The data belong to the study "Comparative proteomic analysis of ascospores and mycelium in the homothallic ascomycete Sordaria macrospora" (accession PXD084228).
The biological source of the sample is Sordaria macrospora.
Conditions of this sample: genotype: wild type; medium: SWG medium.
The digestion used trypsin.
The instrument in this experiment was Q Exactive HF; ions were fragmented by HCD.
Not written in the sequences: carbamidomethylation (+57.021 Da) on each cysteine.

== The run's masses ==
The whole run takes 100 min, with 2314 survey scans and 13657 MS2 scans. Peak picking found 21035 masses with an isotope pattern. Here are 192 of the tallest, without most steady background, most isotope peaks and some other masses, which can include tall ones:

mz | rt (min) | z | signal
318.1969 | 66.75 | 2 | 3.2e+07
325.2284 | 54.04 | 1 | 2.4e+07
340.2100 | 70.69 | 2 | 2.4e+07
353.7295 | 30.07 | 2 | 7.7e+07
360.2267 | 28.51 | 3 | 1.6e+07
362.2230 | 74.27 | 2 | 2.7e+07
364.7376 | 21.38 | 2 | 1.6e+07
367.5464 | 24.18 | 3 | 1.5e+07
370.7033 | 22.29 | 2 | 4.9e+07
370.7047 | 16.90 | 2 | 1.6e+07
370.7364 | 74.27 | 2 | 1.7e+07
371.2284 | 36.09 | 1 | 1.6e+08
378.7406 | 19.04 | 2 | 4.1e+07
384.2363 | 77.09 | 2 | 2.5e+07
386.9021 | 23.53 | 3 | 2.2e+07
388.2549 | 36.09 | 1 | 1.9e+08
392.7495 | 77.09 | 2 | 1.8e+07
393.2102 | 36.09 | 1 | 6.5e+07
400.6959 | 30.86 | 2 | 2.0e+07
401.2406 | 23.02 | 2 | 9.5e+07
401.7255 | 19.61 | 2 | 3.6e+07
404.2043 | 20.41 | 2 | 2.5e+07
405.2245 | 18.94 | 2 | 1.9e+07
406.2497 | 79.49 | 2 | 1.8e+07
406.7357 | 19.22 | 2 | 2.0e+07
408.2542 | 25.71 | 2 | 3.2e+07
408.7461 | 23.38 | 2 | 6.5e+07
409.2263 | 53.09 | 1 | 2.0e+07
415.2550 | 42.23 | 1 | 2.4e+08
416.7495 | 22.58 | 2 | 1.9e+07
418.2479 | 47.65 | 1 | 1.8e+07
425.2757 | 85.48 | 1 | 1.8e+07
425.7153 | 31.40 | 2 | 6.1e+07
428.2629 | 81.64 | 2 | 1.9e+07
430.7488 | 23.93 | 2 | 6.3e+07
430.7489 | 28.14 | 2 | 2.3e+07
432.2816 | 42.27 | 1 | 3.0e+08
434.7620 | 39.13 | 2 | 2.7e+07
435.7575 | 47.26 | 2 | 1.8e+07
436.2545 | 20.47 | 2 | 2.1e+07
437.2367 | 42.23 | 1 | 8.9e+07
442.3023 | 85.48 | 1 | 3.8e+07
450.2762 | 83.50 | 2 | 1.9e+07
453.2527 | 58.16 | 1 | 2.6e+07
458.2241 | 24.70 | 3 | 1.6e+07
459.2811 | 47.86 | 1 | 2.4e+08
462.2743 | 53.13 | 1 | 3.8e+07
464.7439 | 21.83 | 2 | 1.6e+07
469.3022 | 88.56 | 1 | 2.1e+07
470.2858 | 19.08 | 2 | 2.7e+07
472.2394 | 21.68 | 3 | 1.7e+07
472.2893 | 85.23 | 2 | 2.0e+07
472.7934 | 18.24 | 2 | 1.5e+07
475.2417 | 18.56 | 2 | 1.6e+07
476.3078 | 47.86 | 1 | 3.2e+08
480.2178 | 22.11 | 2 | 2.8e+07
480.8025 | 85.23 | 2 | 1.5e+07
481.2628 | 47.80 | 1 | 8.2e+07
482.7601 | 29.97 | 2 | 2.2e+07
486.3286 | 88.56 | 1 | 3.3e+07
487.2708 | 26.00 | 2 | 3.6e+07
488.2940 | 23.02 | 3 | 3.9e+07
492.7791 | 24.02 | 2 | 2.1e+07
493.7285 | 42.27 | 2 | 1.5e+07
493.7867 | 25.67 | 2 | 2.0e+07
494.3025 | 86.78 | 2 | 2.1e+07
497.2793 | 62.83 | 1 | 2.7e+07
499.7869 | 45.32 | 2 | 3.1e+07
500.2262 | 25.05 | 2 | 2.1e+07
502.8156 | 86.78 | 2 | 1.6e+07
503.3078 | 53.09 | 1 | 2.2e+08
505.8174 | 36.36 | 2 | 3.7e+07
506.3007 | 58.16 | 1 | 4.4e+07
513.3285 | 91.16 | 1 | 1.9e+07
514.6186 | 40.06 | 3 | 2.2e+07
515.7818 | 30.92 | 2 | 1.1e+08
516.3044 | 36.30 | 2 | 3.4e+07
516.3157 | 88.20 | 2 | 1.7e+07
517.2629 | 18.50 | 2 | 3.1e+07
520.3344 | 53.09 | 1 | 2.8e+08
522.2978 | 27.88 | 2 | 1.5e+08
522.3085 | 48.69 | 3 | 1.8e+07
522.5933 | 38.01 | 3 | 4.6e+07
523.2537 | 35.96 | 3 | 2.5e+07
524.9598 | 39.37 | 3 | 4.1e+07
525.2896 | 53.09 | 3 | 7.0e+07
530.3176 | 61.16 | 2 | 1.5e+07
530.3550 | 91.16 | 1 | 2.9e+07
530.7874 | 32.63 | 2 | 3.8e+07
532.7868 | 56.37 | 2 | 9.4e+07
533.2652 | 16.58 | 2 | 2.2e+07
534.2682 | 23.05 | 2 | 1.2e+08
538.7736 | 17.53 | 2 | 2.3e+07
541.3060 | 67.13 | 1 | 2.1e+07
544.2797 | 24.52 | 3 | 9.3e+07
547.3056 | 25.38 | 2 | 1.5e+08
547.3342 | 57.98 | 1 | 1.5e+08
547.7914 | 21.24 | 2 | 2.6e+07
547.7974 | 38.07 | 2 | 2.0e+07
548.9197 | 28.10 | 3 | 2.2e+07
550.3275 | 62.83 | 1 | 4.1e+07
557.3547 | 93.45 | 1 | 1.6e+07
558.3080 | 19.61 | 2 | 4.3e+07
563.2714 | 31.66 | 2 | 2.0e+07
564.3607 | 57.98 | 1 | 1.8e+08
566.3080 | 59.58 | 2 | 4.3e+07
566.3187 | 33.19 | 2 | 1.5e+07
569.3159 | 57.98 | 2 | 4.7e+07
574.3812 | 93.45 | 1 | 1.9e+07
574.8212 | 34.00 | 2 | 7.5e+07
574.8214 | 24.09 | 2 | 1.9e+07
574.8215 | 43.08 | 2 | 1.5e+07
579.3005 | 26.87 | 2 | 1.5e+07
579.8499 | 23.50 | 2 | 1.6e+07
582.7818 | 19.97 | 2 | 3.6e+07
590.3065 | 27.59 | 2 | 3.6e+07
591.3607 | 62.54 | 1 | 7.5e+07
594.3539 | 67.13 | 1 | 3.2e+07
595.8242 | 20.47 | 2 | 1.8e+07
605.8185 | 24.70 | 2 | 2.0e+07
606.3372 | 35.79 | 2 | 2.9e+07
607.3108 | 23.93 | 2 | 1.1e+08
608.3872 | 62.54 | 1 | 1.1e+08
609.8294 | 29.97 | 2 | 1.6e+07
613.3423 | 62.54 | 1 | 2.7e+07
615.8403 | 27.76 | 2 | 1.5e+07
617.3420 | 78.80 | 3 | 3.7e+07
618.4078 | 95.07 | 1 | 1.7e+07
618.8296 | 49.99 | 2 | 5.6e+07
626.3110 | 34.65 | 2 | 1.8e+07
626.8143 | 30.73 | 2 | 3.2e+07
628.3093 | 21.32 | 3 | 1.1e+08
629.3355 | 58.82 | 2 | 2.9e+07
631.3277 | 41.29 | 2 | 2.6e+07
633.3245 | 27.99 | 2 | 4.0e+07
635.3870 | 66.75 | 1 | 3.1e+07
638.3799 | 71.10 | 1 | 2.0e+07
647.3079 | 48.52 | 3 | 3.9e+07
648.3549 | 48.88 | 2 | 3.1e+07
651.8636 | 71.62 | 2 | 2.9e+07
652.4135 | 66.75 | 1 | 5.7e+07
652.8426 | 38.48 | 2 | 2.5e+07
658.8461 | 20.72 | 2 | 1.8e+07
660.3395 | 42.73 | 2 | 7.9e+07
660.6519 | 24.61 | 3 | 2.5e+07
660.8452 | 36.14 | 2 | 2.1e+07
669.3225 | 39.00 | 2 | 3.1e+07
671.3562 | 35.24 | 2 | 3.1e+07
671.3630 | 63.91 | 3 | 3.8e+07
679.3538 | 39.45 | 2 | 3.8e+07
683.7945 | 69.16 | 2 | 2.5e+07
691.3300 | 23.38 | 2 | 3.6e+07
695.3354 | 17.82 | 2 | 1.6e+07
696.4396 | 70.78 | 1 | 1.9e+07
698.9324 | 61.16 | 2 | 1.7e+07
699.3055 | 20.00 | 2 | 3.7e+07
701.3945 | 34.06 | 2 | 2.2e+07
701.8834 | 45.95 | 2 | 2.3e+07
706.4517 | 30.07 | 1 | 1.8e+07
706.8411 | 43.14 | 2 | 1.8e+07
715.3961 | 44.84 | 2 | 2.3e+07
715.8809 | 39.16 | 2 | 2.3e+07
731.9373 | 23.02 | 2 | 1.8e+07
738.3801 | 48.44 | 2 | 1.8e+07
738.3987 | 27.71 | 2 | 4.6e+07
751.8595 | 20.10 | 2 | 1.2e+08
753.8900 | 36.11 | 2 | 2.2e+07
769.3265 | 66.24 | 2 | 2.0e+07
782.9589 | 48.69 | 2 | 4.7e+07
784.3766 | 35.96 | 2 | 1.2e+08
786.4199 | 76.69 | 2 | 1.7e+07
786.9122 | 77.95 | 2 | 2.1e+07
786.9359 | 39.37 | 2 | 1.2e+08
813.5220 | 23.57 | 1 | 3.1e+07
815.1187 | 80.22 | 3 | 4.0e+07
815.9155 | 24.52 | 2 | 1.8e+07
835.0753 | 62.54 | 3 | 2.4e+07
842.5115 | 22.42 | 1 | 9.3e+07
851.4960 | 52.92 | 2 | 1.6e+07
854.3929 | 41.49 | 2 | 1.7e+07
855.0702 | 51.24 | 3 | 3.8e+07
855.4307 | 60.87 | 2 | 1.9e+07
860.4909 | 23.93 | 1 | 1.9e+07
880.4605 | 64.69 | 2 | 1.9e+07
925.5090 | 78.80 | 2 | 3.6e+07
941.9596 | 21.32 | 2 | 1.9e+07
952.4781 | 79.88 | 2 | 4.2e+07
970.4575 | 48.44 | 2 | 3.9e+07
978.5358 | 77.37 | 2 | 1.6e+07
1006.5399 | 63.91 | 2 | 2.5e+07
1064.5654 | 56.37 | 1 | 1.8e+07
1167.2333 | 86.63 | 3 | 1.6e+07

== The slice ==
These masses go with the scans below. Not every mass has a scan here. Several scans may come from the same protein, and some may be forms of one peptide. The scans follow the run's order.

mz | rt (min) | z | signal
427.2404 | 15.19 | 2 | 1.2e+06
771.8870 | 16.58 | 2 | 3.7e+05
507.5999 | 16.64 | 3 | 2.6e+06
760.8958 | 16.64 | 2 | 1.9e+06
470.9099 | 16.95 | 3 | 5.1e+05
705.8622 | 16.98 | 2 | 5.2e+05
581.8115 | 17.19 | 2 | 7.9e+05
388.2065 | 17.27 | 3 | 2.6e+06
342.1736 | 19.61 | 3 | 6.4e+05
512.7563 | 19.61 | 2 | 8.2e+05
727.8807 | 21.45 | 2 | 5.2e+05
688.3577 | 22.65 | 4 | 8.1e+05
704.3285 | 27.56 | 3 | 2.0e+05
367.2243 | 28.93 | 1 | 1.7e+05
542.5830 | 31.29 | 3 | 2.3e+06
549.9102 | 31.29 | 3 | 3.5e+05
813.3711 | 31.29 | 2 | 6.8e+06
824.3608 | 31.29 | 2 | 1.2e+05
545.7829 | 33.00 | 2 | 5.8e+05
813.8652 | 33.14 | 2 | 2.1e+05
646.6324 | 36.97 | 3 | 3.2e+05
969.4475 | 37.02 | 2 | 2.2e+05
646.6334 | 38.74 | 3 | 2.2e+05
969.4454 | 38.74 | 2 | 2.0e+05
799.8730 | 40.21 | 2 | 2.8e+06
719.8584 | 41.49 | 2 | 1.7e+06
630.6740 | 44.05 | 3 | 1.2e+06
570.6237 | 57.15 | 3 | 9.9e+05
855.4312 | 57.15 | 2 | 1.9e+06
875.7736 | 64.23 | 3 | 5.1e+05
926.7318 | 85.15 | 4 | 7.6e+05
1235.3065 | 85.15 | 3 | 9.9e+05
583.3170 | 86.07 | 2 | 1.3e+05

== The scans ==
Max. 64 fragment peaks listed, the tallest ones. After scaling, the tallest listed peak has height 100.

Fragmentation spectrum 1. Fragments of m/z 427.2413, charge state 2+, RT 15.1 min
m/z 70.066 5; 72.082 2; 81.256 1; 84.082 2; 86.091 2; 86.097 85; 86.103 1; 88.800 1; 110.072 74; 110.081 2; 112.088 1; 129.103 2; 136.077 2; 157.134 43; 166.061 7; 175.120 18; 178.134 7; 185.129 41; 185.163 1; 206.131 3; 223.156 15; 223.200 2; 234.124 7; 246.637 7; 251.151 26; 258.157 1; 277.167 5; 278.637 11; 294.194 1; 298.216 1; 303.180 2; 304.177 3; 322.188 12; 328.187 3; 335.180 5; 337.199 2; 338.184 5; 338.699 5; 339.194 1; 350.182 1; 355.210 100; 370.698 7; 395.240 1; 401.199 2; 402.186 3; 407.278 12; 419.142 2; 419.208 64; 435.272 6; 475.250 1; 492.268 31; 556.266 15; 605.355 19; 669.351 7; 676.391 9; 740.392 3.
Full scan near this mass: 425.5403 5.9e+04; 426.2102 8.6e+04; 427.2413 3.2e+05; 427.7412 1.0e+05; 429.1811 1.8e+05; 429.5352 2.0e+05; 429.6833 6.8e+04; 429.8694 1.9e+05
Putative peptide: LALHPM[Oxidation]R (almost certain)
Source protein: Phosphoenolpyruvate carboxykinase (ATP) (SMACR_00695, A0A8S8ZZC0)
Marked peaks:
y_1+ +R 175.12
y_3+ +PM[Oxidation] 419.21
y_4+ +H 556.27
y_4++ 278.64
y_5+ +L 669.35
y_5++ 335.18
y_6+ +A 740.39
y_6++ 370.70
b_2+ +LA 185.13
b_3+ +L 298.22
b_4+ +H 435.27
y_2-CH4SO+ 258.16
y_3-CH4SO+ 355.21
y_3-H2O+ 401.20
y_4-CH4SO+ 492.27
y_4-CH4SO++ 246.64
y_5-CH4SO+ 605.36
y_5-CH4SO++ 303.18
y_6-CH4SO+ 676.39
y_6-CH4SO++ 338.70
a_2+ 157.13
a_4+ 407.28
prec-CH4SO++ 395.24
int LH-CO 223.16
int LH 251.15
int ALH 322.19
P immonium 70.07
L/I immonium 86.10
H immonium 110.07
R-NH3 immonium 112.09

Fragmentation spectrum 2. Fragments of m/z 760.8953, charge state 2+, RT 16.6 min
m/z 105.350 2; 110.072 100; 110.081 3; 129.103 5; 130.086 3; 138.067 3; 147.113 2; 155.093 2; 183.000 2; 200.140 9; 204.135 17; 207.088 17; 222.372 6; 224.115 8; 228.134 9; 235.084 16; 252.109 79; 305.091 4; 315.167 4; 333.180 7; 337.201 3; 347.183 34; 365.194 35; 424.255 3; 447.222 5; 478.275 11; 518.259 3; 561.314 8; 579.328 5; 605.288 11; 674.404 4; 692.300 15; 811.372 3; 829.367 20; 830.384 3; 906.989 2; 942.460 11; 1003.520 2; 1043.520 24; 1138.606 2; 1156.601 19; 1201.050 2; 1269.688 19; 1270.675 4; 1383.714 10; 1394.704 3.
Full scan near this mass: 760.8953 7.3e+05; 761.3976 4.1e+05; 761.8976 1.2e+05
Putative peptide: HNILTLHSSANEGK (almost certain)
Source protein: Phosphoenolpyruvate carboxykinase (ATP) (SMACR_00695, A0A8S8ZZC0)
Marked peaks:
y_1+ +K 147.11
y_2+ +G 204.14
y_3+ +E 333.18
y_4+ +N 447.22
y_5+ +A 518.26
y_6+ +S 605.29
y_8+ +HS 829.37
y_9+ +L 942.46
y_10+ +T 1043.52
y_11+ +L 1156.60
y_12+ +I 1269.69
y_13+ +N 1383.71
b_2+ +HN 252.11
b_3+ +I 365.19
b_4+ +L 478.28
b_5+ +T 579.33
b_9+ 1003.52
y_1-H2O+ 129.10
y_1-NH3+ 130.09
y_3-H2O+ 315.17
y_8-H2O+ 811.37
y_11-H2O+ 1138.61
b_2-NH3+ 235.08
b_3-H2O+ 347.18
b_5-H2O+ 561.31
b_6-H2O+ 674.40
a_2+ 224.12
a_3+ 337.20
int NI-CO 200.14
int NI 228.13
H immonium 110.07

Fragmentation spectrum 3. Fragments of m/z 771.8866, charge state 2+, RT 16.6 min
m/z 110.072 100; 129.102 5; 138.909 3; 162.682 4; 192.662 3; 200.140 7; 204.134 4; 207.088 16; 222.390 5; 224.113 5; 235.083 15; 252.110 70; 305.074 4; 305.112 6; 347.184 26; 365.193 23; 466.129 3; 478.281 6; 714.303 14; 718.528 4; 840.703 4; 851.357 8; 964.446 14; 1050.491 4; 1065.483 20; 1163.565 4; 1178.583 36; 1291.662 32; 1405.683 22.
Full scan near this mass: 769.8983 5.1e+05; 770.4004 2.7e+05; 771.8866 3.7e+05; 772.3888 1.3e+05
Compared with scan 2, the neutral mass is about 21.98 Da heavier. Shared peaks include scan 2's b_2+, b_3+, b_4+ and y_2+. Moved by the same mass: scan 2's y_8+ to 851.36, y_9+ to 964.45, y_11+ to 1178.58, y_12+ to 1291.66.
Putative peptide: HNILTLHSSANEGK, carrying a sodium ion in place of a proton (+21.982 Da) at an undetermined site (highly likely)
Source protein: Phosphoenolpyruvate carboxykinase (ATP) (SMACR_00695, A0A8S8ZZC0)
Marked peaks:
y_2+ +GK 204.13
y_7+ 714.30
y_8+ +H 851.36
y_9+ +L 964.45
y_11+ +LT 1178.58
y_12+ +I 1291.66
b_2+ +HN 252.11
b_3+ +I 365.19
b_4+ +L 478.28
y_1-H2O+ 129.10
b_2-NH3+ 235.08
b_3-H2O+ 347.18
a_2+ 224.11
H immonium 110.07

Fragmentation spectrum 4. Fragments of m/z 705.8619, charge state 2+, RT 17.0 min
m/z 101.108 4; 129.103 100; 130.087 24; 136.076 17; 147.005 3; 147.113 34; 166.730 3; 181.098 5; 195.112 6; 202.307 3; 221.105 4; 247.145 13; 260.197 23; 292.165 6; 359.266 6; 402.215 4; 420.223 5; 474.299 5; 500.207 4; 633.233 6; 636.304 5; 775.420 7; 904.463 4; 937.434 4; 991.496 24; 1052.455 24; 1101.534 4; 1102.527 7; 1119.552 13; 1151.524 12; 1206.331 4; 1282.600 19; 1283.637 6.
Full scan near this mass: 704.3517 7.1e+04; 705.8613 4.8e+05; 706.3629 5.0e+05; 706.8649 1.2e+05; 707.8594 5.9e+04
Putative peptide: KYQSEATEDVIK (almost certain)
Source protein: Phosphoenolpyruvate carboxykinase (ATP) (SMACR_00695, A0A8S8ZZC0)
Marked peaks:
y_1+ +K 147.11
y_2+ +I 260.20
y_3+ +V 359.27
y_7+ 775.42
y_8+ +E 904.46
y_9+ +S 991.50
y_10+ +Q 1119.55
b_2+ +KY 292.17
b_3+ +Q 420.22
b_5+ +SE 636.30
b_8+ +ATE 937.43
b_9+ +D 1052.46
b_10+ +V 1151.52
y_1-H2O+ 129.10
y_1-NH3+ 130.09
y_10-H2O+ 1101.53
y_10-NH3+ 1102.53
b_3-H2O+ 402.22
a_1+ 101.11
Y immonium 136.08

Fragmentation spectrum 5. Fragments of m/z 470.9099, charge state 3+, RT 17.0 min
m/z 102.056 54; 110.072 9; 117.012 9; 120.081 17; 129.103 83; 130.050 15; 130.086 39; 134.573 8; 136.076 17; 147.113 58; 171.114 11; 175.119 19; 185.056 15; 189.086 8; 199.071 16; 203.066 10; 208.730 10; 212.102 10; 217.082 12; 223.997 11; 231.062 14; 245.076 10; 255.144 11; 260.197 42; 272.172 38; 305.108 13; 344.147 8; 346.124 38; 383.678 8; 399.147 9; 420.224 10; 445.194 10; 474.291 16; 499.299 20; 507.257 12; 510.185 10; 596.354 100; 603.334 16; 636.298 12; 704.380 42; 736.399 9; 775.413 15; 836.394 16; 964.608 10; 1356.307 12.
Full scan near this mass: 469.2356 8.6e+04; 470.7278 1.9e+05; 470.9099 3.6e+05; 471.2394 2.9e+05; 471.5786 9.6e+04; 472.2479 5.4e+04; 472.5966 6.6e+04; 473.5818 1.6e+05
The same neutral mass as scan 4, in a different charge state and at about the same time. Shared peaks include that scan's b_3+, b_5+, y_1+, y_2+ and y_7+.
Putative peptide: KYQSEATEDVIK (almost certain)
Source protein: Phosphoenolpyruvate carboxykinase (ATP) (SMACR_00695, A0A8S8ZZC0)
Marked peaks:
y_1+ +K 147.11
y_2+ +I 260.20
y_4+ +DV 474.29
y_5+ +E 603.33
y_6+ +T 704.38
y_7+ +A 775.41
b_3+ +KYQ 420.22
b_4+ +S 507.26
b_5+ +E 636.30
y_1-H2O+ 129.10
y_1-NH3+ 130.09
int EDV 344.15
int TED 346.12
int TEDV 445.19
E immonium 102.06
Y immonium 136.08

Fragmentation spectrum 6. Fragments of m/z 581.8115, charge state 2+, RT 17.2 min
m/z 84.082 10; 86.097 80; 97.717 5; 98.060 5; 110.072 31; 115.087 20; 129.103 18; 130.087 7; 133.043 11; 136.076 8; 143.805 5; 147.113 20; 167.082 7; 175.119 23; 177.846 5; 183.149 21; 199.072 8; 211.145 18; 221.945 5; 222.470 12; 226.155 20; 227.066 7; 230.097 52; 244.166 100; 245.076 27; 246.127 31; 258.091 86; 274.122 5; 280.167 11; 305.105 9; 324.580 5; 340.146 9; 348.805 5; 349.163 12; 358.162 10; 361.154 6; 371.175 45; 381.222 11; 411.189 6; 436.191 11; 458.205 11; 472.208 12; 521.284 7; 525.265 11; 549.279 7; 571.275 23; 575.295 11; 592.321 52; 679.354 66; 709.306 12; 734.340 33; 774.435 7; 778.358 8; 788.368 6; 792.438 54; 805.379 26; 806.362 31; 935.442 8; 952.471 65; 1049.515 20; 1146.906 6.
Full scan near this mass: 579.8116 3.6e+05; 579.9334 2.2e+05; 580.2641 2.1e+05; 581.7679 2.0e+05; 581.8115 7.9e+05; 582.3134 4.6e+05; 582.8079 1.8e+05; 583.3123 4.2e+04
Putative peptide: IPCLSPNHPK (almost certain)
Source protein: Phosphoenolpyruvate carboxykinase (ATP) (SMACR_00695, A0A8S8ZZC0)
Marked peaks:
y_1+ +K 147.11
y_2+ +P 244.17
y_3+ +H 381.22
y_5+ +PN 592.32
y_6+ +S 679.35
y_7+ +L 792.44
y_8+ +C 952.47
y_9+ +P 1049.52
y_9++ 525.27
b_2+ +IP 211.15
b_3+ +C 371.18
y_1-H2O+ 129.10
y_1-NH3+ 130.09
y_2-H2O+ 226.16
y_5-NH3+ 575.30
y_8-NH3+ 935.44
a_2+ 183.15
int PC-CO 230.10
int CL-CO 246.13
int PC 258.09
int CL 274.12
int PNH 349.16
int CLS 361.15
int PCLS 458.21
K-NH3 immonium 84.08
L/I immonium 86.10
H immonium 110.07
C(cam) immonium 133.04
Further peaks fit a co-eluting peptide: EDIAYVCHR, 2+, precursor 581.76. Ions: y_1+ 175.12, b_2+ 245.08, b_3+ 358.16, y_3+ 472.21, y_4+ 571.28, y_5+ 734.34, y_6+ 805.38

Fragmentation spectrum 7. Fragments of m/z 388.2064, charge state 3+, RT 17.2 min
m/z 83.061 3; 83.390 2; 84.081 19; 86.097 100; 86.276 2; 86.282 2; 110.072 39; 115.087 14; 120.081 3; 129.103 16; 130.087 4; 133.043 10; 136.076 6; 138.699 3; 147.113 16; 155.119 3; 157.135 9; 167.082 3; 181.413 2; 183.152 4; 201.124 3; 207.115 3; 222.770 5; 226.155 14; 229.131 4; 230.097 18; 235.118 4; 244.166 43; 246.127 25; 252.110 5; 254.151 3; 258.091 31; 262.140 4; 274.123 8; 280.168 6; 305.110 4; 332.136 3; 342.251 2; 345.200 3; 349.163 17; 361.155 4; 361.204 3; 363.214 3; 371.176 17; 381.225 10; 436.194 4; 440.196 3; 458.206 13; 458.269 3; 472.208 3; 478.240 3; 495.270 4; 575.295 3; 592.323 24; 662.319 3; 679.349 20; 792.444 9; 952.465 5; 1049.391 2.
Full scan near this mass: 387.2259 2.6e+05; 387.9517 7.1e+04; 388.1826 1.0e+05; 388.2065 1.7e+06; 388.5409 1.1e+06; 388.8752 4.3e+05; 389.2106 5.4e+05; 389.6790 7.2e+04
The same neutral mass as scan 6, at another charge and at about the same time. Recurring here: that scan's b_3+, y_1+, y_2+, y_3+, y_5+, y_6+, y_7+ and y_8+.
Putative peptide: IPCLSPNHPK (almost certain)
Source protein: Phosphoenolpyruvate carboxykinase (ATP) (SMACR_00695, A0A8S8ZZC0)
Marked peaks:
y_1+ +K 147.11
y_2+ +P 244.17
y_3+ +H 381.23
y_4+ +N 495.27
y_5+ +P 592.32
y_6+ +S 679.35
y_7+ +L 792.44
y_8+ +C 952.47
b_3+ +IPC 371.18
y_1-H2O+ 129.10
y_1-NH3+ 130.09
y_2-H2O+ 226.16
y_3-H2O+ 363.21
y_4-NH3+ 478.24
y_5-NH3+ 575.30
y_6-NH3+ 662.32
a_2+ 183.15
int LS 201.12
int PC-CO 230.10
int HP 235.12
int CL-CO 246.13
int NH 252.11
int PC 258.09
int CL 274.12
int PNH 349.16
int CLS 361.16
int SPNH 436.19
int PCLS 458.21
K-NH3 immonium 84.08
L/I immonium 86.10
H immonium 110.07
C(cam) immonium 133.04

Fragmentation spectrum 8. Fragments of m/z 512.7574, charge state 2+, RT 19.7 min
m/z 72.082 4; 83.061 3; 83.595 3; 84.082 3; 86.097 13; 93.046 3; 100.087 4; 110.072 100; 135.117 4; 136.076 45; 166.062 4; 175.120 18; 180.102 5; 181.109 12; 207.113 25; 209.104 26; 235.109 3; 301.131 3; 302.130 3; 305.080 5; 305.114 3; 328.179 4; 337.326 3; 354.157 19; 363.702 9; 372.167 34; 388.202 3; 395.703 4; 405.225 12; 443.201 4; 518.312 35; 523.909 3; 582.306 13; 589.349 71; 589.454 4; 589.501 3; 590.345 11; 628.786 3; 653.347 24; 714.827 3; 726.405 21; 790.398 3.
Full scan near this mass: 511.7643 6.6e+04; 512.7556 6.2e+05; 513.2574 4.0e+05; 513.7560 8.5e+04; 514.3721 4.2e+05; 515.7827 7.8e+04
Putative peptide: AYHALFM[Oxidation]R (almost certain)
Source protein: Phosphoenolpyruvate carboxykinase (ATP) (SMACR_00695, A0A8S8ZZC0)
Marked peaks:
y_1+ +R 175.12
y_4+ +LFM[Oxidation] 582.31
y_5+ +A 653.35
y_6+ +H 790.40
y_6++ 395.70
b_2+ +AY 235.11
b_3+ +H 372.17
b_4+ +A 443.20
y_3-CH4SO+ 405.23
y_4-CH4SO+ 518.31
y_5-CH4SO+ 589.35
y_6-CH4SO+ 726.41
b_3-H2O+ 354.16
a_2+ 207.11
int HA-CO 181.11
int HA 209.10
int YH 301.13
L/I immonium 86.10
H immonium 110.07
Y immonium 136.08

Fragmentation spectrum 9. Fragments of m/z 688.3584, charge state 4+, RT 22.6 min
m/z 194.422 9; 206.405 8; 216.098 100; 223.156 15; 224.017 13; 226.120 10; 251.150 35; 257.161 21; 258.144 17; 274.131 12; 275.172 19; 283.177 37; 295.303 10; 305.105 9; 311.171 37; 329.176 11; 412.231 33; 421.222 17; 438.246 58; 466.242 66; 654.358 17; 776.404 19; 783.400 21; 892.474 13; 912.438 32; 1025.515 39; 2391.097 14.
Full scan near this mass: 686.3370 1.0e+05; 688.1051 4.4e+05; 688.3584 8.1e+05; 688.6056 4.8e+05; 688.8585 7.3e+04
Putative peptide: TNLHPGGVKPQVEHTELEEELHQK via the M+1 peak (highly likely)
Source protein: Phosphoenolpyruvate carboxykinase (ATP) (SMACR_00695, A0A8S8ZZC0)
Marked peaks:
y_2+ +QK 275.17
y_3+ +H 412.23
y_5+ +EL 654.36
y_6+ +E 783.40
y_7+ +E 912.44
b_2+ +TN 216.10
b_4+ +LH 466.24
b_8+ 776.40
y_2-H2O+ 257.16
y_2-NH3+ 258.14
b_3-H2O+ 311.17
a_4+ 438.25
int LH-CO 223.16
int PQ 226.12
int LH 251.15

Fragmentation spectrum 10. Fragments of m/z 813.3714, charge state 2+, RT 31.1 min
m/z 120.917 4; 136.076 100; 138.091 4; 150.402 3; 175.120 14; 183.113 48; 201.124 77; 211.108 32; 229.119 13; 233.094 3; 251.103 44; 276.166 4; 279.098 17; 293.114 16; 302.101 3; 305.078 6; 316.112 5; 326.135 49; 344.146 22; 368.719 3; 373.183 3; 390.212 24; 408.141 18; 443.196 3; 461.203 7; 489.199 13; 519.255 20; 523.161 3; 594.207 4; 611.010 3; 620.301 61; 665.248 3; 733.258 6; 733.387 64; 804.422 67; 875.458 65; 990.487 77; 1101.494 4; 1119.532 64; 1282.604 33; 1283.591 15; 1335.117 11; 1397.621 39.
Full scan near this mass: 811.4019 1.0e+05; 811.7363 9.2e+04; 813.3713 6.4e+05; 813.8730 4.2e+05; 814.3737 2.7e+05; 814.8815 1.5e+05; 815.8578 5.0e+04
Putative peptide: EVDYEDAALTENTR (almost certain)
Source protein: Phosphoenolpyruvate carboxykinase (ATP) (SMACR_00695, A0A8S8ZZC0)
Marked peaks:
y_1+ +R 175.12
y_2+ +T 276.17
y_3+ +N 390.21
y_4+ +E 519.26
y_5+ +T 620.30
y_6+ +L 733.39
y_7+ +A 804.42
y_8+ +A 875.46
y_9+ +D 990.49
y_10+ +E 1119.53
y_11+ +Y 1282.60
y_12+ +D 1397.62
b_2+ +EV 229.12
b_3+ +D 344.15
y_3-NH3+ 373.18
b_2-H2O+ 211.11
b_3-H2O+ 326.14
b_4-H2O+ 489.20
a_2+ 201.12
int DY-CO 251.10
int DY 279.10
int YE 293.11
int EDA 316.11
int DYE 408.14
Y immonium 136.08

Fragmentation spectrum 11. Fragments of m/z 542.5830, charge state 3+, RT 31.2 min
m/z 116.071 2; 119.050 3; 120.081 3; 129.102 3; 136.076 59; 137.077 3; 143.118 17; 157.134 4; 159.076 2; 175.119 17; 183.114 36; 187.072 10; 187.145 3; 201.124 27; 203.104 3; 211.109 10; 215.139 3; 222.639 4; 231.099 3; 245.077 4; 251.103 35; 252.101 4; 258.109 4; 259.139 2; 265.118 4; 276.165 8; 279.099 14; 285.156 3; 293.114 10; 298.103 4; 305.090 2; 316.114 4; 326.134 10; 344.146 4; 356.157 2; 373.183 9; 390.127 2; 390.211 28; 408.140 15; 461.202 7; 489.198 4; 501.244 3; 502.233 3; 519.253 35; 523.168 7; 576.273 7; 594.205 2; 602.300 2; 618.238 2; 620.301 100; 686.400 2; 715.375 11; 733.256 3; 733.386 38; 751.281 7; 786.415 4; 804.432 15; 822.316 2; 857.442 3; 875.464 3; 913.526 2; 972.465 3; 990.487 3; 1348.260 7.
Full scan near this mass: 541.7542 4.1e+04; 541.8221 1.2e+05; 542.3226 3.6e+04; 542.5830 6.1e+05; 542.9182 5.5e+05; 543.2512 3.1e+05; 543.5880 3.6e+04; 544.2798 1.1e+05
The same neutral mass as scan 10, in a different charge state and at about the same time. Shared peaks include that scan's y_1+, y_2+, y_3+, y_4+, y_5+, y_6+, y_8+ and y_9+.
Putative peptide: EVDYEDAALTENTR (almost certain)
Source protein: Phosphoenolpyruvate carboxykinase (ATP) (SMACR_00695, A0A8S8ZZC0)
Marked peaks:
y_1+ +R 175.12
y_2+ +T 276.17
y_3+ +N 390.21
y_4+ +E 519.25
y_5+ +T 620.30
y_6+ +L 733.39
y_8+ +AA 875.46
y_9+ +D 990.49
b_3+ +EVD 344.15
b_6+ +YED 751.28
b_7+ +A 822.32
y_2-NH3+ 259.14
y_3-NH3+ 373.18
y_4-H2O+ 501.24
y_6-H2O+ 715.38
y_7-H2O+ 786.42
y_8-H2O+ 857.44
b_2-H2O+ 211.11
b_3-H2O+ 326.13
b_4-H2O+ 489.20
b_5-H2O+ 618.24
a_2+ 201.12
int DA-CO 159.08
int DA 187.07
int LT-CO 187.15
int TE-CO 203.10
int LT 215.14
int TE 231.10
int ED 245.08
int DY-CO 251.10
int DAA 258.11
int YE-CO 265.12
int DY 279.10
int YE 293.11
int EDA-H2O 298.10
int EDA 316.11
int DYE 408.14
int DYED 523.17
Y immonium 136.08
Y immonium iso1 137.08

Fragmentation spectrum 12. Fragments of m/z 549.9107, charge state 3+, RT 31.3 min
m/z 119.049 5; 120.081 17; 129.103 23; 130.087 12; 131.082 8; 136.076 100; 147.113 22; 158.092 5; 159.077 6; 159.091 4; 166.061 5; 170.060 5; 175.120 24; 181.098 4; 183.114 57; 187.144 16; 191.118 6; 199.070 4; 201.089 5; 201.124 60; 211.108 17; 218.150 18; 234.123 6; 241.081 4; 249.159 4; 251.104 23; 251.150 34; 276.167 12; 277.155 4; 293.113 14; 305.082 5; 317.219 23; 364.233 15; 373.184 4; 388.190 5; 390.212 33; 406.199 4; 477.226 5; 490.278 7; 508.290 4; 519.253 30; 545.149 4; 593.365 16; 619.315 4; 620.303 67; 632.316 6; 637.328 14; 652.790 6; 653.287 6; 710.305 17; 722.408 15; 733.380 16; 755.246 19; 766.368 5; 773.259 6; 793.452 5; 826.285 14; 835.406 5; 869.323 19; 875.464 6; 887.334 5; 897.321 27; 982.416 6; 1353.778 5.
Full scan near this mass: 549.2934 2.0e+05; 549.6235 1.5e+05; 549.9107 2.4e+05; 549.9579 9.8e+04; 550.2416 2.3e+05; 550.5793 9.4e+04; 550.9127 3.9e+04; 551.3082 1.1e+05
Against scan 10, the neutral mass is about 21.98 Da heavier. Shared peaks include that scan's y_1+, y_2+, y_3+, y_4+, y_5+, y_6+ and y_8+.
Putative peptide: EVDYEDAALTENTR + a sodium ion in place of a proton (+21.982 Da) (site open) (highly likely)
Source protein: Phosphoenolpyruvate carboxykinase (ATP) (SMACR_00695, A0A8S8ZZC0)
Marked peaks:
y_1+ +R 175.12
y_2+ +T 276.17
y_3+ +N 390.21
y_4+ +E 519.25
y_5+ +T 620.30
y_6+ +L 733.38
y_8+ +AA 875.46
y_11++ +YE[Cation:Na]D 652.79
y_12++ +D 710.31
b_6+ 773.26
y_1-NH3+ 158.09
y_3-NH3+ 373.18
b_2-H2O+ 211.11
b_6-H2O+ 755.25
b_7-H2O+ 826.29
b_8-H2O+ 897.32
a_2+ 201.12
int DYE[Cation:Na]D 545.15
Y immonium 136.08
y_11++ iso1 653.29

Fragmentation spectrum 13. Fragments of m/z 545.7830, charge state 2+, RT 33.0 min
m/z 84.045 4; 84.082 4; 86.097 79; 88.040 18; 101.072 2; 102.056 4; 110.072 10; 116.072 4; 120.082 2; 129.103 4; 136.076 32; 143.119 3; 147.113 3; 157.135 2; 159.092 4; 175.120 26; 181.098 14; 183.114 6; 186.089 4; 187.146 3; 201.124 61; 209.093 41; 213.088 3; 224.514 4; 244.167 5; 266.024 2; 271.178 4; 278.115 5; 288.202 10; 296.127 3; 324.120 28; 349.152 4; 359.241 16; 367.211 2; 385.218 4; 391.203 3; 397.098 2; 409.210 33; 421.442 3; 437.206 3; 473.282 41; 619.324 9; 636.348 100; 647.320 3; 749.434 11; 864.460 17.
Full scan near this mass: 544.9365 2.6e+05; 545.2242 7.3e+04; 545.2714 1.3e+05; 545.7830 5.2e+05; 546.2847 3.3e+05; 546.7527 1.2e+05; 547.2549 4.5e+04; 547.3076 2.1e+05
Putative peptide: EPDIYNAIR (almost certain)
Source protein: Phosphoenolpyruvate carboxykinase (ATP) (SMACR_00695, A0A8S8ZZC0)
Marked peaks:
y_1+ +R 175.12
y_2+ +I 288.20
y_3+ +A 359.24
y_4+ +N 473.28
y_5+ +Y 636.35
y_6+ +I 749.43
y_7+ +D 864.46
y_2-NH3+ 271.18
y_5-NH3+ 619.32
b_2-H2O+ 209.09
b_3-H2O+ 324.12
b_4-H2O+ 437.21
a_1+ 102.06
int NA 186.09
int PD 213.09
int YN 278.12
int YNA 349.15
E-H2O immonium 84.05
L/I immonium 86.10
D immonium 88.04
Y immonium 136.08

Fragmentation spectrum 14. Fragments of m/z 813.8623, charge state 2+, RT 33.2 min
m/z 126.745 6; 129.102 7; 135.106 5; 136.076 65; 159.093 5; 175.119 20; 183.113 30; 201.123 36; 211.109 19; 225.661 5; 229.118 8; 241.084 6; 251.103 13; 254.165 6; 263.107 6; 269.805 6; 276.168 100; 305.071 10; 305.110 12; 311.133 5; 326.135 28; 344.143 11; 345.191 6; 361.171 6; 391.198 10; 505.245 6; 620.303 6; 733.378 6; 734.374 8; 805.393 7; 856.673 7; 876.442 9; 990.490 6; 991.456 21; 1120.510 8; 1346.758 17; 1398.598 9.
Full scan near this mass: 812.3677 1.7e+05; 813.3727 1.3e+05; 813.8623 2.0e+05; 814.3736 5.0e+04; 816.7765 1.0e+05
Relative to scan 10, this peptide measures about 0.98 Da heavier. Shared peaks include that scan's b_2+, b_3+, y_1+ and y_2+. Shifted by that mass: scan 10's y_3+ to 391.20, y_6+ to 734.37, y_7+ to 805.39, y_8+ to 876.44, y_9+ to 991.46.
Putative peptide: EVDYEDAALTEN[Deamidated]TR (almost certain)
Source protein: Phosphoenolpyruvate carboxykinase (ATP) (SMACR_00695, A0A8S8ZZC0)
Marked peaks:
y_1+ +R 175.12
y_2+ +T 276.17
y_3+ +N[Deamidated] 391.20
y_6+ +LTE 734.37
y_7+ +A 805.39
y_8+ +A 876.44
y_9+ +D 991.46
y_10+ +E 1120.51
y_12+ +DY 1398.60
b_2+ +EV 229.12
b_3+ +D 344.14
b_2-H2O+ 211.11
b_3-H2O+ 326.14
a_2+ 201.12
Y immonium 136.08

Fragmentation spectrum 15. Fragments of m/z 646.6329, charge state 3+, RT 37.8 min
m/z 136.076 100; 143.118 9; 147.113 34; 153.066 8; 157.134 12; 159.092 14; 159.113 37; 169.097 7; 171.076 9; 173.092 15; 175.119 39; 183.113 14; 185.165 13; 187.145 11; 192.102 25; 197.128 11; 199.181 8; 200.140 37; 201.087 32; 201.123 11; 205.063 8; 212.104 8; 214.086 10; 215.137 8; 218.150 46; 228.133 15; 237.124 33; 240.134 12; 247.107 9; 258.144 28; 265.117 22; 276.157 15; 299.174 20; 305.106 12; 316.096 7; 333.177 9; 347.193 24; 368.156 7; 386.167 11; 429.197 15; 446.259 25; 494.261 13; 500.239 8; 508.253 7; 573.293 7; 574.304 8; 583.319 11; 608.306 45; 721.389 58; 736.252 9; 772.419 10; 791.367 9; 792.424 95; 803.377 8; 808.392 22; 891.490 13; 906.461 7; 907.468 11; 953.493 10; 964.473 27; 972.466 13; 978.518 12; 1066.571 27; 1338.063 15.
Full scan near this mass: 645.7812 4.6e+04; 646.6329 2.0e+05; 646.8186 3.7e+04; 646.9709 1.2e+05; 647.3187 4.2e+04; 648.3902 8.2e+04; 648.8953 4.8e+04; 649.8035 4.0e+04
Putative peptide: YTEGM[Oxidation]SSSTSVAINFAEK (almost certain)
Source protein: Phosphoenolpyruvate carboxykinase (ATP) (SMACR_00695, A0A8S8ZZC0)
Marked peaks:
y_1+ +K 147.11
y_2+ +E 276.16
y_3+ +A 347.19
y_4+ +F 494.26
y_5+ +N 608.31
y_6+ +I 721.39
y_7+ +A 792.42
y_8+ +V 891.49
y_8++ 446.26
y_9+ +S 978.52
b_2+ +YT 265.12
y_2-H2O+ 258.14
b_2-H2O+ 247.11
a_2+ 237.12
int AE-CO 173.09
int IN-CO 200.14
int AE 201.09
int GM[Oxidation] 205.06
int IN 228.13
int AIN 299.17
Y immonium 136.08

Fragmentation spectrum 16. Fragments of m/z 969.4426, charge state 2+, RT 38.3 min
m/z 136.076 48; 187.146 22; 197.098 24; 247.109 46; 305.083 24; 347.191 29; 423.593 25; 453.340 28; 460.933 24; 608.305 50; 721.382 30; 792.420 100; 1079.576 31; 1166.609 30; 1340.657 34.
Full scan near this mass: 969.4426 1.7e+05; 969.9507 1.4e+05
Same neutral mass as scan 15, in a different charge state and at about the same time. The peaks in common include that scan's y_3+, y_5+, y_6+ and y_7+.
Putative peptide: YTEGM[Oxidation]SSSTSVAINFAEK (highly likely)
Source protein: Phosphoenolpyruvate carboxykinase (ATP) (SMACR_00695, A0A8S8ZZC0)
Marked peaks:
y_3+ +AEK 347.19
y_5+ +NF 608.31
y_6+ +I 721.38
y_7+ +A 792.42
y_10+ +TSV 1079.58
y_11+ +S 1166.61
y_13+ +SS 1340.66
b_2-H2O+ 247.11
Y immonium 136.08

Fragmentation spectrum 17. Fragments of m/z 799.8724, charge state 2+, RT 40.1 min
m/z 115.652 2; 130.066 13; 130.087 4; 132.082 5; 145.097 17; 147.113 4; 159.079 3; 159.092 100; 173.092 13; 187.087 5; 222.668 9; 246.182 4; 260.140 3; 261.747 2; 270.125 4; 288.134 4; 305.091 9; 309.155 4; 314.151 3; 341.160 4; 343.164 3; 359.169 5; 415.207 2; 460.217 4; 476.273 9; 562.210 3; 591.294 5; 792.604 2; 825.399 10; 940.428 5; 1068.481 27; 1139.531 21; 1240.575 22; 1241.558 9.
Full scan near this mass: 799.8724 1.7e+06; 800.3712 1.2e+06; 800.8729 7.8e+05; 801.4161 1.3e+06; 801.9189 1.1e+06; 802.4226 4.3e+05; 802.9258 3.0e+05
Putative peptide: TAWTAGADSFDTEVK (almost certain)
Source protein: Phosphoenolpyruvate carboxykinase (ATP) (SMACR_00695, A0A8S8ZZC0)
Marked peaks:
y_1+ +K 147.11
y_2+ +V 246.18
y_4+ +TE 476.27
y_5+ +D 591.29
y_7+ +SF 825.40
y_8+ +D 940.43
y_10+ +GA 1068.48
y_11+ +A 1139.53
y_12+ +T 1240.58
b_2+ +TA 173.09
b_3+ +W 359.17
b_4+ +T 460.22
y_1-NH3+ 130.09
b_3-H2O+ 341.16
a_2+ 145.10
int WT-CO 260.14
int WT-H2O 270.13
int WT 288.13
W immonium 159.09

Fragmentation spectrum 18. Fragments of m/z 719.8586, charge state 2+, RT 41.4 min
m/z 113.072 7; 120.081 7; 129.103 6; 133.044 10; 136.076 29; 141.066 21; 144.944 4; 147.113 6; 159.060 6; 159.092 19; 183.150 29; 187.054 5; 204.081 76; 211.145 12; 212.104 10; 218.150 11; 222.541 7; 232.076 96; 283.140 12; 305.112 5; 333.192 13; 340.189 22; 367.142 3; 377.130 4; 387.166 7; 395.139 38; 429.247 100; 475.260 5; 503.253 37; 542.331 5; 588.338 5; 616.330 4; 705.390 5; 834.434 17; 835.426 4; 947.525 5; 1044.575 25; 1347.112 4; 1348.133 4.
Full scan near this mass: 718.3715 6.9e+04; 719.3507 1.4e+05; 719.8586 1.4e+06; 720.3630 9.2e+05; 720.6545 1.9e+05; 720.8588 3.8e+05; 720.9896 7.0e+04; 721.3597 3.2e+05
Putative peptide: CAYPIEYIPNAK (almost certain)
Source protein: Phosphoenolpyruvate carboxykinase (ATP) (SMACR_00695, A0A8S8ZZC0)
Marked peaks:
y_1+ +K 147.11
y_2+ +A 218.15
y_4+ +PN 429.25
y_5+ +I 542.33
y_6+ +Y 705.39
y_7+ +E 834.43
y_8+ +I 947.53
y_9+ +P 1044.58
b_2+ +CA 232.08
b_3+ +Y 395.14
y_1-H2O+ 129.10
b_3-H2O+ 377.13
a_1+ 133.04
a_2+ 204.08
a_3+ 367.14
int PI-CO 183.15
int PI 211.15
int PN 212.10
int PNA 283.14
int PIE 340.19
int YPIE 503.25
Y immonium 136.08

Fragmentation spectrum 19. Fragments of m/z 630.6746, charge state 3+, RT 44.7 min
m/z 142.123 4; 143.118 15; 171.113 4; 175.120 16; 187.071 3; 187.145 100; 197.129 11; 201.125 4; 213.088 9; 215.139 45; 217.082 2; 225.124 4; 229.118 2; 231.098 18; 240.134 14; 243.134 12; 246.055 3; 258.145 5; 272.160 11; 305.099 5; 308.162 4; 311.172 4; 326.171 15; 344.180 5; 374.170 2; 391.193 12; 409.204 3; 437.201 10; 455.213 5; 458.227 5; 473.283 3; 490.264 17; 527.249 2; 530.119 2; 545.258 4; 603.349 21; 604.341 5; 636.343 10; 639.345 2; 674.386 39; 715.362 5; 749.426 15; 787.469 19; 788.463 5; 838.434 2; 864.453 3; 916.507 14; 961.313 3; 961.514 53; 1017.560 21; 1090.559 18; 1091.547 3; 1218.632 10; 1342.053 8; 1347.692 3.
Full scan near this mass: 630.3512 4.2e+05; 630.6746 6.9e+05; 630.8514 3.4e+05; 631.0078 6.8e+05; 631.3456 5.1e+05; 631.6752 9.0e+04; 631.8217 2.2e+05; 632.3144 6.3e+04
Compared with scan 13, this peptide measures about 799.45 Da heavier. The peaks in common include that scan's y_1+, y_4+, y_5+, y_6+ and y_7+.
Putative peptide: TIGLSAEKEPDIYNAIR (almost certain)
Source protein: Phosphoenolpyruvate carboxykinase (ATP) (SMACR_00695, A0A8S8ZZC0)
Marked peaks:
y_1+ +R 175.12
y_4+ +NAI 473.28
y_5+ +Y 636.34
y_6+ +I 749.43
y_7+ +D 864.45
y_8+ +P 961.51
y_9+ +E 1090.56
y_10+ +K 1218.63
y_11+ +E 1347.69
y_15++ 838.43
b_2+ +TI 215.14
b_3+ +G 272.16
b_2-H2O+ 197.13
a_2+ 187.15
int IG-CO 143.12
int IG 171.11
int LS 201.13
int PD 213.09
int DI 229.12
int EK-H2O 240.13
int EK 258.15
int PDI 326.17
int EPDI 455.21
int AEKE 458.23

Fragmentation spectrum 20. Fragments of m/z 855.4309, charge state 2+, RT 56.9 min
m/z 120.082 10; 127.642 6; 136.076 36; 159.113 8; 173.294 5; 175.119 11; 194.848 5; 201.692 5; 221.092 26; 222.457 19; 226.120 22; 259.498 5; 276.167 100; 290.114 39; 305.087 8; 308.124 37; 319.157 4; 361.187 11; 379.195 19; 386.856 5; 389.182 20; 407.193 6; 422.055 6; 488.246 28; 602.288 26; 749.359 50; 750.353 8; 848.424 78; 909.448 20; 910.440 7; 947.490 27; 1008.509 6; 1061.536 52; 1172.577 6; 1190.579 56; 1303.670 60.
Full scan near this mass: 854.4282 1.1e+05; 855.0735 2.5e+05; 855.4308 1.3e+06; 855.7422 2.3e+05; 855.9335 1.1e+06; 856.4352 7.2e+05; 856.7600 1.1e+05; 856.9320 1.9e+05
Putative peptide: YGSVLENVVFNPDTR (almost certain)
Source protein: Phosphoenolpyruvate carboxykinase (ATP) (SMACR_00695, A0A8S8ZZC0)
Marked peaks:
y_1+ +R 175.12
y_2+ +T 276.17
y_4+ +PD 488.25
y_5+ +N 602.29
y_6+ +F 749.36
y_7+ +V 848.42
y_8+ +V 947.49
y_9+ +N 1061.54
y_10+ +E 1190.58
y_11+ +L 1303.67
b_2+ +YG 221.09
b_3+ +S 308.12
b_4+ +V 407.19
y_10-H2O+ 1172.58
b_3-H2O+ 290.11
b_4-H2O+ 389.18
a_4+ 379.20
int VFN 361.19
F immonium 120.08
Y immonium 136.08

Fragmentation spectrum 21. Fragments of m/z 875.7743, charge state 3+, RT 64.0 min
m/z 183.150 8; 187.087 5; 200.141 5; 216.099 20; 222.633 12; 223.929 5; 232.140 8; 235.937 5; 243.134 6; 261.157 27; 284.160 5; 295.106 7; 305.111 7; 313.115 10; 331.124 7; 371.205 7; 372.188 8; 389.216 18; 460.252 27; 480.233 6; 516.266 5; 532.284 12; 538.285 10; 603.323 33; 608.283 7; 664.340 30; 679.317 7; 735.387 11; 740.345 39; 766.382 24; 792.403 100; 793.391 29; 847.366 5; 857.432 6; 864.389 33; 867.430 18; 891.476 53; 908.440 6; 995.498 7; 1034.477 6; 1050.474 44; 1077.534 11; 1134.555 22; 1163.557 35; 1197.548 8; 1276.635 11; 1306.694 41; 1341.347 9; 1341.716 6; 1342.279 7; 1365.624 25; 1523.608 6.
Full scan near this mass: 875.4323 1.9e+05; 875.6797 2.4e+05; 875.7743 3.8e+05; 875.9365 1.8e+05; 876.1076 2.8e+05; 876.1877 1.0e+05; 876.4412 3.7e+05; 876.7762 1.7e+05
Putative peptide: IENHNANAWLLNTGWVGAGFAQGGK (almost certain)
Source protein: Phosphoenolpyruvate carboxykinase (ATP) (SMACR_00695, A0A8S8ZZC0)
Marked peaks:
y_3+ +GGK 261.16
y_4+ +Q 389.22
y_5+ +A 460.25
y_7+ +GF 664.34
y_8+ +A 735.39
y_9+ +G 792.40
y_10+ +V 891.48
y_11+ +W 1077.53
y_12+ +G 1134.56
b_2+ +IE 243.13
b_5+ +NHN 608.28
b_6+ +A 679.32
b_8+ +NA 864.39
b_9+ +W 1050.47
b_10+ +L 1163.56
b_11+ +L 1276.64
y_4-H2O+ 371.21
y_4-NH3+ 372.19
b_8-NH3+ 847.37
b_14-NH3++ 766.38
b_16-H2O++ 908.44
int NT 216.10

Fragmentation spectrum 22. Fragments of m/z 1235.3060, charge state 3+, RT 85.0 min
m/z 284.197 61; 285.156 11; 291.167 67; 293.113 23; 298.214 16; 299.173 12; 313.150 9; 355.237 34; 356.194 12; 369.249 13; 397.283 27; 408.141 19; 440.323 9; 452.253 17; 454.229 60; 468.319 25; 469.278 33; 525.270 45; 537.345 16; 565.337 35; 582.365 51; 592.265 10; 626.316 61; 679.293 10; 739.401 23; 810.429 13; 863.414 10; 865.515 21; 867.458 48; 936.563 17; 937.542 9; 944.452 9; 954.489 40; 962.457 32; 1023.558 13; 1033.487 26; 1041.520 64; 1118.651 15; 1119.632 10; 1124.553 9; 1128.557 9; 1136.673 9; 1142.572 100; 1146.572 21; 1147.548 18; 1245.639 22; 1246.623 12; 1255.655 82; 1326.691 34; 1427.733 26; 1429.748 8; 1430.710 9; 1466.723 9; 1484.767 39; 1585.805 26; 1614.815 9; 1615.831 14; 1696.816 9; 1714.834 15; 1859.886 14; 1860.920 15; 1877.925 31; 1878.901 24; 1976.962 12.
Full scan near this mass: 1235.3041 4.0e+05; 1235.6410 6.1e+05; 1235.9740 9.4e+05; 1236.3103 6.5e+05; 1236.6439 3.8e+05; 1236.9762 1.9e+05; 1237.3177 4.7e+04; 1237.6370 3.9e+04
Putative peptide: VAIIANPSVASLYEDALVYETGTAITSSGALTAYSGK (almost certain)
Source protein: Phosphoenolpyruvate carboxykinase (ATP) (SMACR_00695, A0A8S8ZZC0)
Marked peaks:
y_3+ +SGK 291.17
y_4+ +Y 454.23
y_5+ +A 525.27
y_6+ +T 626.32
y_7+ +L 739.40
y_8+ +A 810.43
y_9+ +G 867.46
y_10+ +S 954.49
y_11+ +S 1041.52
y_12+ +T 1142.57
y_13+ +I 1255.66
y_14+ +A 1326.69
y_15+ +T 1427.73
y_16+ +G 1484.77
y_17+ +T 1585.81
y_18+ +E 1714.83
y_19+ +Y 1877.93
y_20+ +V 1976.96
b_3+ +VAI 284.20
b_4+ +I 397.28
b_5+ +A 468.32
b_6+ +N 582.37
b_9+ +PSV 865.52
b_10+ +A 936.56
b_12+ +SL 1136.67
b_16+ 1614.82
y_12-H2O+ 1124.55
y_18-H2O+ 1696.82
y_19-H2O+ 1859.89
b_6-NH3+ 565.34
b_12-H2O+ 1118.65
b_12-NH3+ 1119.63
a_5+ 440.32
int YE 293.11
int AII 298.21
int IAN 299.17
int AIIA 369.25
int YED 408.14
b_16+ iso1 1615.83

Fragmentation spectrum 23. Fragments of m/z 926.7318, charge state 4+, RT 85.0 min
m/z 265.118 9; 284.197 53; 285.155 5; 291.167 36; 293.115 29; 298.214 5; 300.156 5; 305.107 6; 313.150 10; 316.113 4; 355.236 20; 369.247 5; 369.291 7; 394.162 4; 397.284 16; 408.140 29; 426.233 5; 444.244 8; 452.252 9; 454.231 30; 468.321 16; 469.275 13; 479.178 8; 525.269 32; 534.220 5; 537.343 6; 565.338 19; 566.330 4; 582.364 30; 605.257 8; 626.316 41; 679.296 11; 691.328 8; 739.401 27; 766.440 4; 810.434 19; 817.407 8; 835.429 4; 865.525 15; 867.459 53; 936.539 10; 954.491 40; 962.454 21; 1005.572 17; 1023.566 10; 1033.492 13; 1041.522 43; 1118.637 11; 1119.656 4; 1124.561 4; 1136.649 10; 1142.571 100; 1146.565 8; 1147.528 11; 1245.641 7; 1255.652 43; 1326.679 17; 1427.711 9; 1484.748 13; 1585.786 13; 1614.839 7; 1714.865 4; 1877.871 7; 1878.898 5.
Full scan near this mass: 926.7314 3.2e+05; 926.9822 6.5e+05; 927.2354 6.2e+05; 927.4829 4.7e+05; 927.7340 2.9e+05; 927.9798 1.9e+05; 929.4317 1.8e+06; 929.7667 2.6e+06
Same neutral mass as scan 22, at another charge and at about the same time. The peaks in common include that scan's y_11+, y_12+, y_13+, y_14+, y_15+, y_16+, y_17+ and y_18+.
Putative peptide: VAIIANPSVASLYEDALVYETGTAITSSGALTAYSGK (almost certain)
Source protein: Phosphoenolpyruvate carboxykinase (ATP) (SMACR_00695, A0A8S8ZZC0)
Marked peaks:
y_3+ +SGK 291.17
y_4+ +Y 454.23
y_5+ +A 525.27
y_6+ +T 626.32
y_7+ +L 739.40
y_8+ +A 810.43
y_9+ +G 867.46
y_10+ +S 954.49
y_11+ +S 1041.52
y_12+ +T 1142.57
y_13+ +I 1255.65
y_14+ +A 1326.68
y_15+ +T 1427.71
y_16+ +G 1484.75
y_17+ +T 1585.79
y_18+ +E 1714.87
b_3+ +VAI 284.20
b_4+ +I 397.28
b_5+ +A 468.32
b_6+ +N 582.36
b_8+ +PS 766.44
b_9+ +V 865.53
b_10+ +A 936.54
b_11+ +S 1023.57
b_12+ +L 1136.65
b_16+ 1614.84
y_12-H2O+ 1124.56
b_6-NH3+ 565.34
b_11-H2O+ 1005.57
b_12-H2O+ 1118.64
b_12-NH3+ 1119.66
int YE-CO 265.12
int YE 293.12
int AII 298.21
int DAL 300.16
int EDA 316.11
int YET 394.16
int YED 408.14
int YEDA 479.18

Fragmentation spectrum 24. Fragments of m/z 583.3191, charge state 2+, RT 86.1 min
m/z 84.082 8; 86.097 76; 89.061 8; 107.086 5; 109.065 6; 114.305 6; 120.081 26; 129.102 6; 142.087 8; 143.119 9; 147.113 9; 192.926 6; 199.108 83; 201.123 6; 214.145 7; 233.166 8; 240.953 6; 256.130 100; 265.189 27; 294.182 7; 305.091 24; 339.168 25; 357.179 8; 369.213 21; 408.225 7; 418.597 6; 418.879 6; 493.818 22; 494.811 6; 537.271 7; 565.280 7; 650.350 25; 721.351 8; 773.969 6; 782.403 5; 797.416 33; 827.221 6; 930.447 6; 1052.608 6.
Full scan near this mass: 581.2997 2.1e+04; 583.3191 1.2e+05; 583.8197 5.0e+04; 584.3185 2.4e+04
Putative peptide: [Formyl]-LGGLFLENFK (highly likely)
Source protein: Phosphoenolpyruvate carboxykinase (ATP) (SMACR_00695, A0A8S8ZZC0)
Marked peaks:
y_1+ +K 147.11
y_2+ +F 294.18
y_3+ +N 408.23
y_4+ +E 537.27
y_5+ +L 650.35
y_6+ +F 797.42
b_1+ +[Formyl]-L 142.09
b_2+ +G 199.11
b_3+ +G 256.13
b_4+ +L 369.21
y_1-H2O+ 129.10
int LEN-H2O 339.17
int LEN 357.18
K-NH3 immonium 84.08
L/I immonium 86.10
F immonium 120.08

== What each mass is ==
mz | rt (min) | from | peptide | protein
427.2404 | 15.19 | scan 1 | LALHPM[Oxidation]R | Phosphoenolpyruvate carboxykinase (ATP) (A0A8S8ZZC0)
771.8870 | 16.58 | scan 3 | HNILTLHSSANEGK with a sodium ion in place of a proton (+21.982 Da); the site is not settled | Phosphoenolpyruvate carboxykinase (ATP) (A0A8S8ZZC0)
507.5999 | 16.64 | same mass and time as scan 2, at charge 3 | HNILTLHSSANEGK | Phosphoenolpyruvate carboxykinase (ATP) (A0A8S8ZZC0)
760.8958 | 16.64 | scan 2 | HNILTLHSSANEGK | Phosphoenolpyruvate carboxykinase (ATP) (A0A8S8ZZC0)
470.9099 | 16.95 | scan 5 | KYQSEATEDVIK | Phosphoenolpyruvate carboxykinase (ATP) (A0A8S8ZZC0)
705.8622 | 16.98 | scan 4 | KYQSEATEDVIK | Phosphoenolpyruvate carboxykinase (ATP) (A0A8S8ZZC0)
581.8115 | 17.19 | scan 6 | IPCLSPNHPK | Phosphoenolpyruvate carboxykinase (ATP) (A0A8S8ZZC0)
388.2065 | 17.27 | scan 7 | IPCLSPNHPK | Phosphoenolpyruvate carboxykinase (ATP) (A0A8S8ZZC0)
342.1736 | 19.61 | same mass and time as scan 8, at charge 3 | AYHALFM[Oxidation]R | Phosphoenolpyruvate carboxykinase (ATP) (A0A8S8ZZC0)
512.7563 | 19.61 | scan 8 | AYHALFM[Oxidation]R | Phosphoenolpyruvate carboxykinase (ATP) (A0A8S8ZZC0)
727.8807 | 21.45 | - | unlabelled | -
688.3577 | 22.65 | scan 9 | TNLHPGGVKPQVEHTELEEELHQK via the M+1 peak | Phosphoenolpyruvate carboxykinase (ATP) (A0A8S8ZZC0)
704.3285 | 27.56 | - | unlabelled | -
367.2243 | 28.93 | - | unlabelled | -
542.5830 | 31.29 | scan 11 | EVDYEDAALTENTR | Phosphoenolpyruvate carboxykinase (ATP) (A0A8S8ZZC0)
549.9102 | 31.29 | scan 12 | EVDYEDAALTENTR + a sodium ion in place of a proton (+21.982 Da) (site open) | Phosphoenolpyruvate carboxykinase (ATP) (A0A8S8ZZC0)
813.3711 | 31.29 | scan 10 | EVDYEDAALTENTR | Phosphoenolpyruvate carboxykinase (ATP) (A0A8S8ZZC0)
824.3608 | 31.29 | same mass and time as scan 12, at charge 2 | EVDYEDAALTENTR plus a sodium ion in place of a proton (+21.982 Da), site not determined | Phosphoenolpyruvate carboxykinase (ATP) (A0A8S8ZZC0)
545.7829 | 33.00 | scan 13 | EPDIYNAIR | Phosphoenolpyruvate carboxykinase (ATP) (A0A8S8ZZC0)
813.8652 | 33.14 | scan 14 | EVDYEDAALTEN[Deamidated]TR | Phosphoenolpyruvate carboxykinase (ATP) (A0A8S8ZZC0)
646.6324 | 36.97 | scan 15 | YTEGM[Oxidation]SSSTSVAINFAEK | Phosphoenolpyruvate carboxykinase (ATP) (A0A8S8ZZC0)
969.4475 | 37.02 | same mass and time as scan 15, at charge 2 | YTEGM[Oxidation]SSSTSVAINFAEK | Phosphoenolpyruvate carboxykinase (ATP) (A0A8S8ZZC0)
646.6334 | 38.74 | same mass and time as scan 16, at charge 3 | YTEGM[Oxidation]SSSTSVAINFAEK | Phosphoenolpyruvate carboxykinase (ATP) (A0A8S8ZZC0)
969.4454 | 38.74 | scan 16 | YTEGM[Oxidation]SSSTSVAINFAEK | Phosphoenolpyruvate carboxykinase (ATP) (A0A8S8ZZC0)
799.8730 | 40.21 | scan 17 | TAWTAGADSFDTEVK | Phosphoenolpyruvate carboxykinase (ATP) (A0A8S8ZZC0)
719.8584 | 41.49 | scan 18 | CAYPIEYIPNAK | Phosphoenolpyruvate carboxykinase (ATP) (A0A8S8ZZC0)
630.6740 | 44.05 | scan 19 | TIGLSAEKEPDIYNAIR | Phosphoenolpyruvate carboxykinase (ATP) (A0A8S8ZZC0)
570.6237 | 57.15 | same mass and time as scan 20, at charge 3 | YGSVLENVVFNPDTR | Phosphoenolpyruvate carboxykinase (ATP) (A0A8S8ZZC0)
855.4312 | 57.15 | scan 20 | YGSVLENVVFNPDTR | Phosphoenolpyruvate carboxykinase (ATP) (A0A8S8ZZC0)
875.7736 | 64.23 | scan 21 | IENHNANAWLLNTGWVGAGFAQGGK | Phosphoenolpyruvate carboxykinase (ATP) (A0A8S8ZZC0)
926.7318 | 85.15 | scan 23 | VAIIANPSVASLYEDALVYETGTAITSSGALTAYSGK | Phosphoenolpyruvate carboxykinase (ATP) (A0A8S8ZZC0)
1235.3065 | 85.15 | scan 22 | VAIIANPSVASLYEDALVYETGTAITSSGALTAYSGK | Phosphoenolpyruvate carboxykinase (ATP) (A0A8S8ZZC0)
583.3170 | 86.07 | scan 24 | [Formyl]-LGGLFLENFK | Phosphoenolpyruvate carboxykinase (ATP) (A0A8S8ZZC0)

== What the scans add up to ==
- Scans 1, 2, 3, 4, 5, 6, 7, 8, 9, 10, 11, 12, 13, 14, 15, 16, 17, 18, 19, 20, 21, 22, 23 and 24: 16 peptides of Phosphoenolpyruvate carboxykinase (ATP) (SMACR_00695, A0A8S8ZZC0). These scans cover residues 37-60, 68-104, 180-187, 218-235, 264-277, 327-394, 453-459, 468-492, 542-556 and 558-579 of its 584 residues.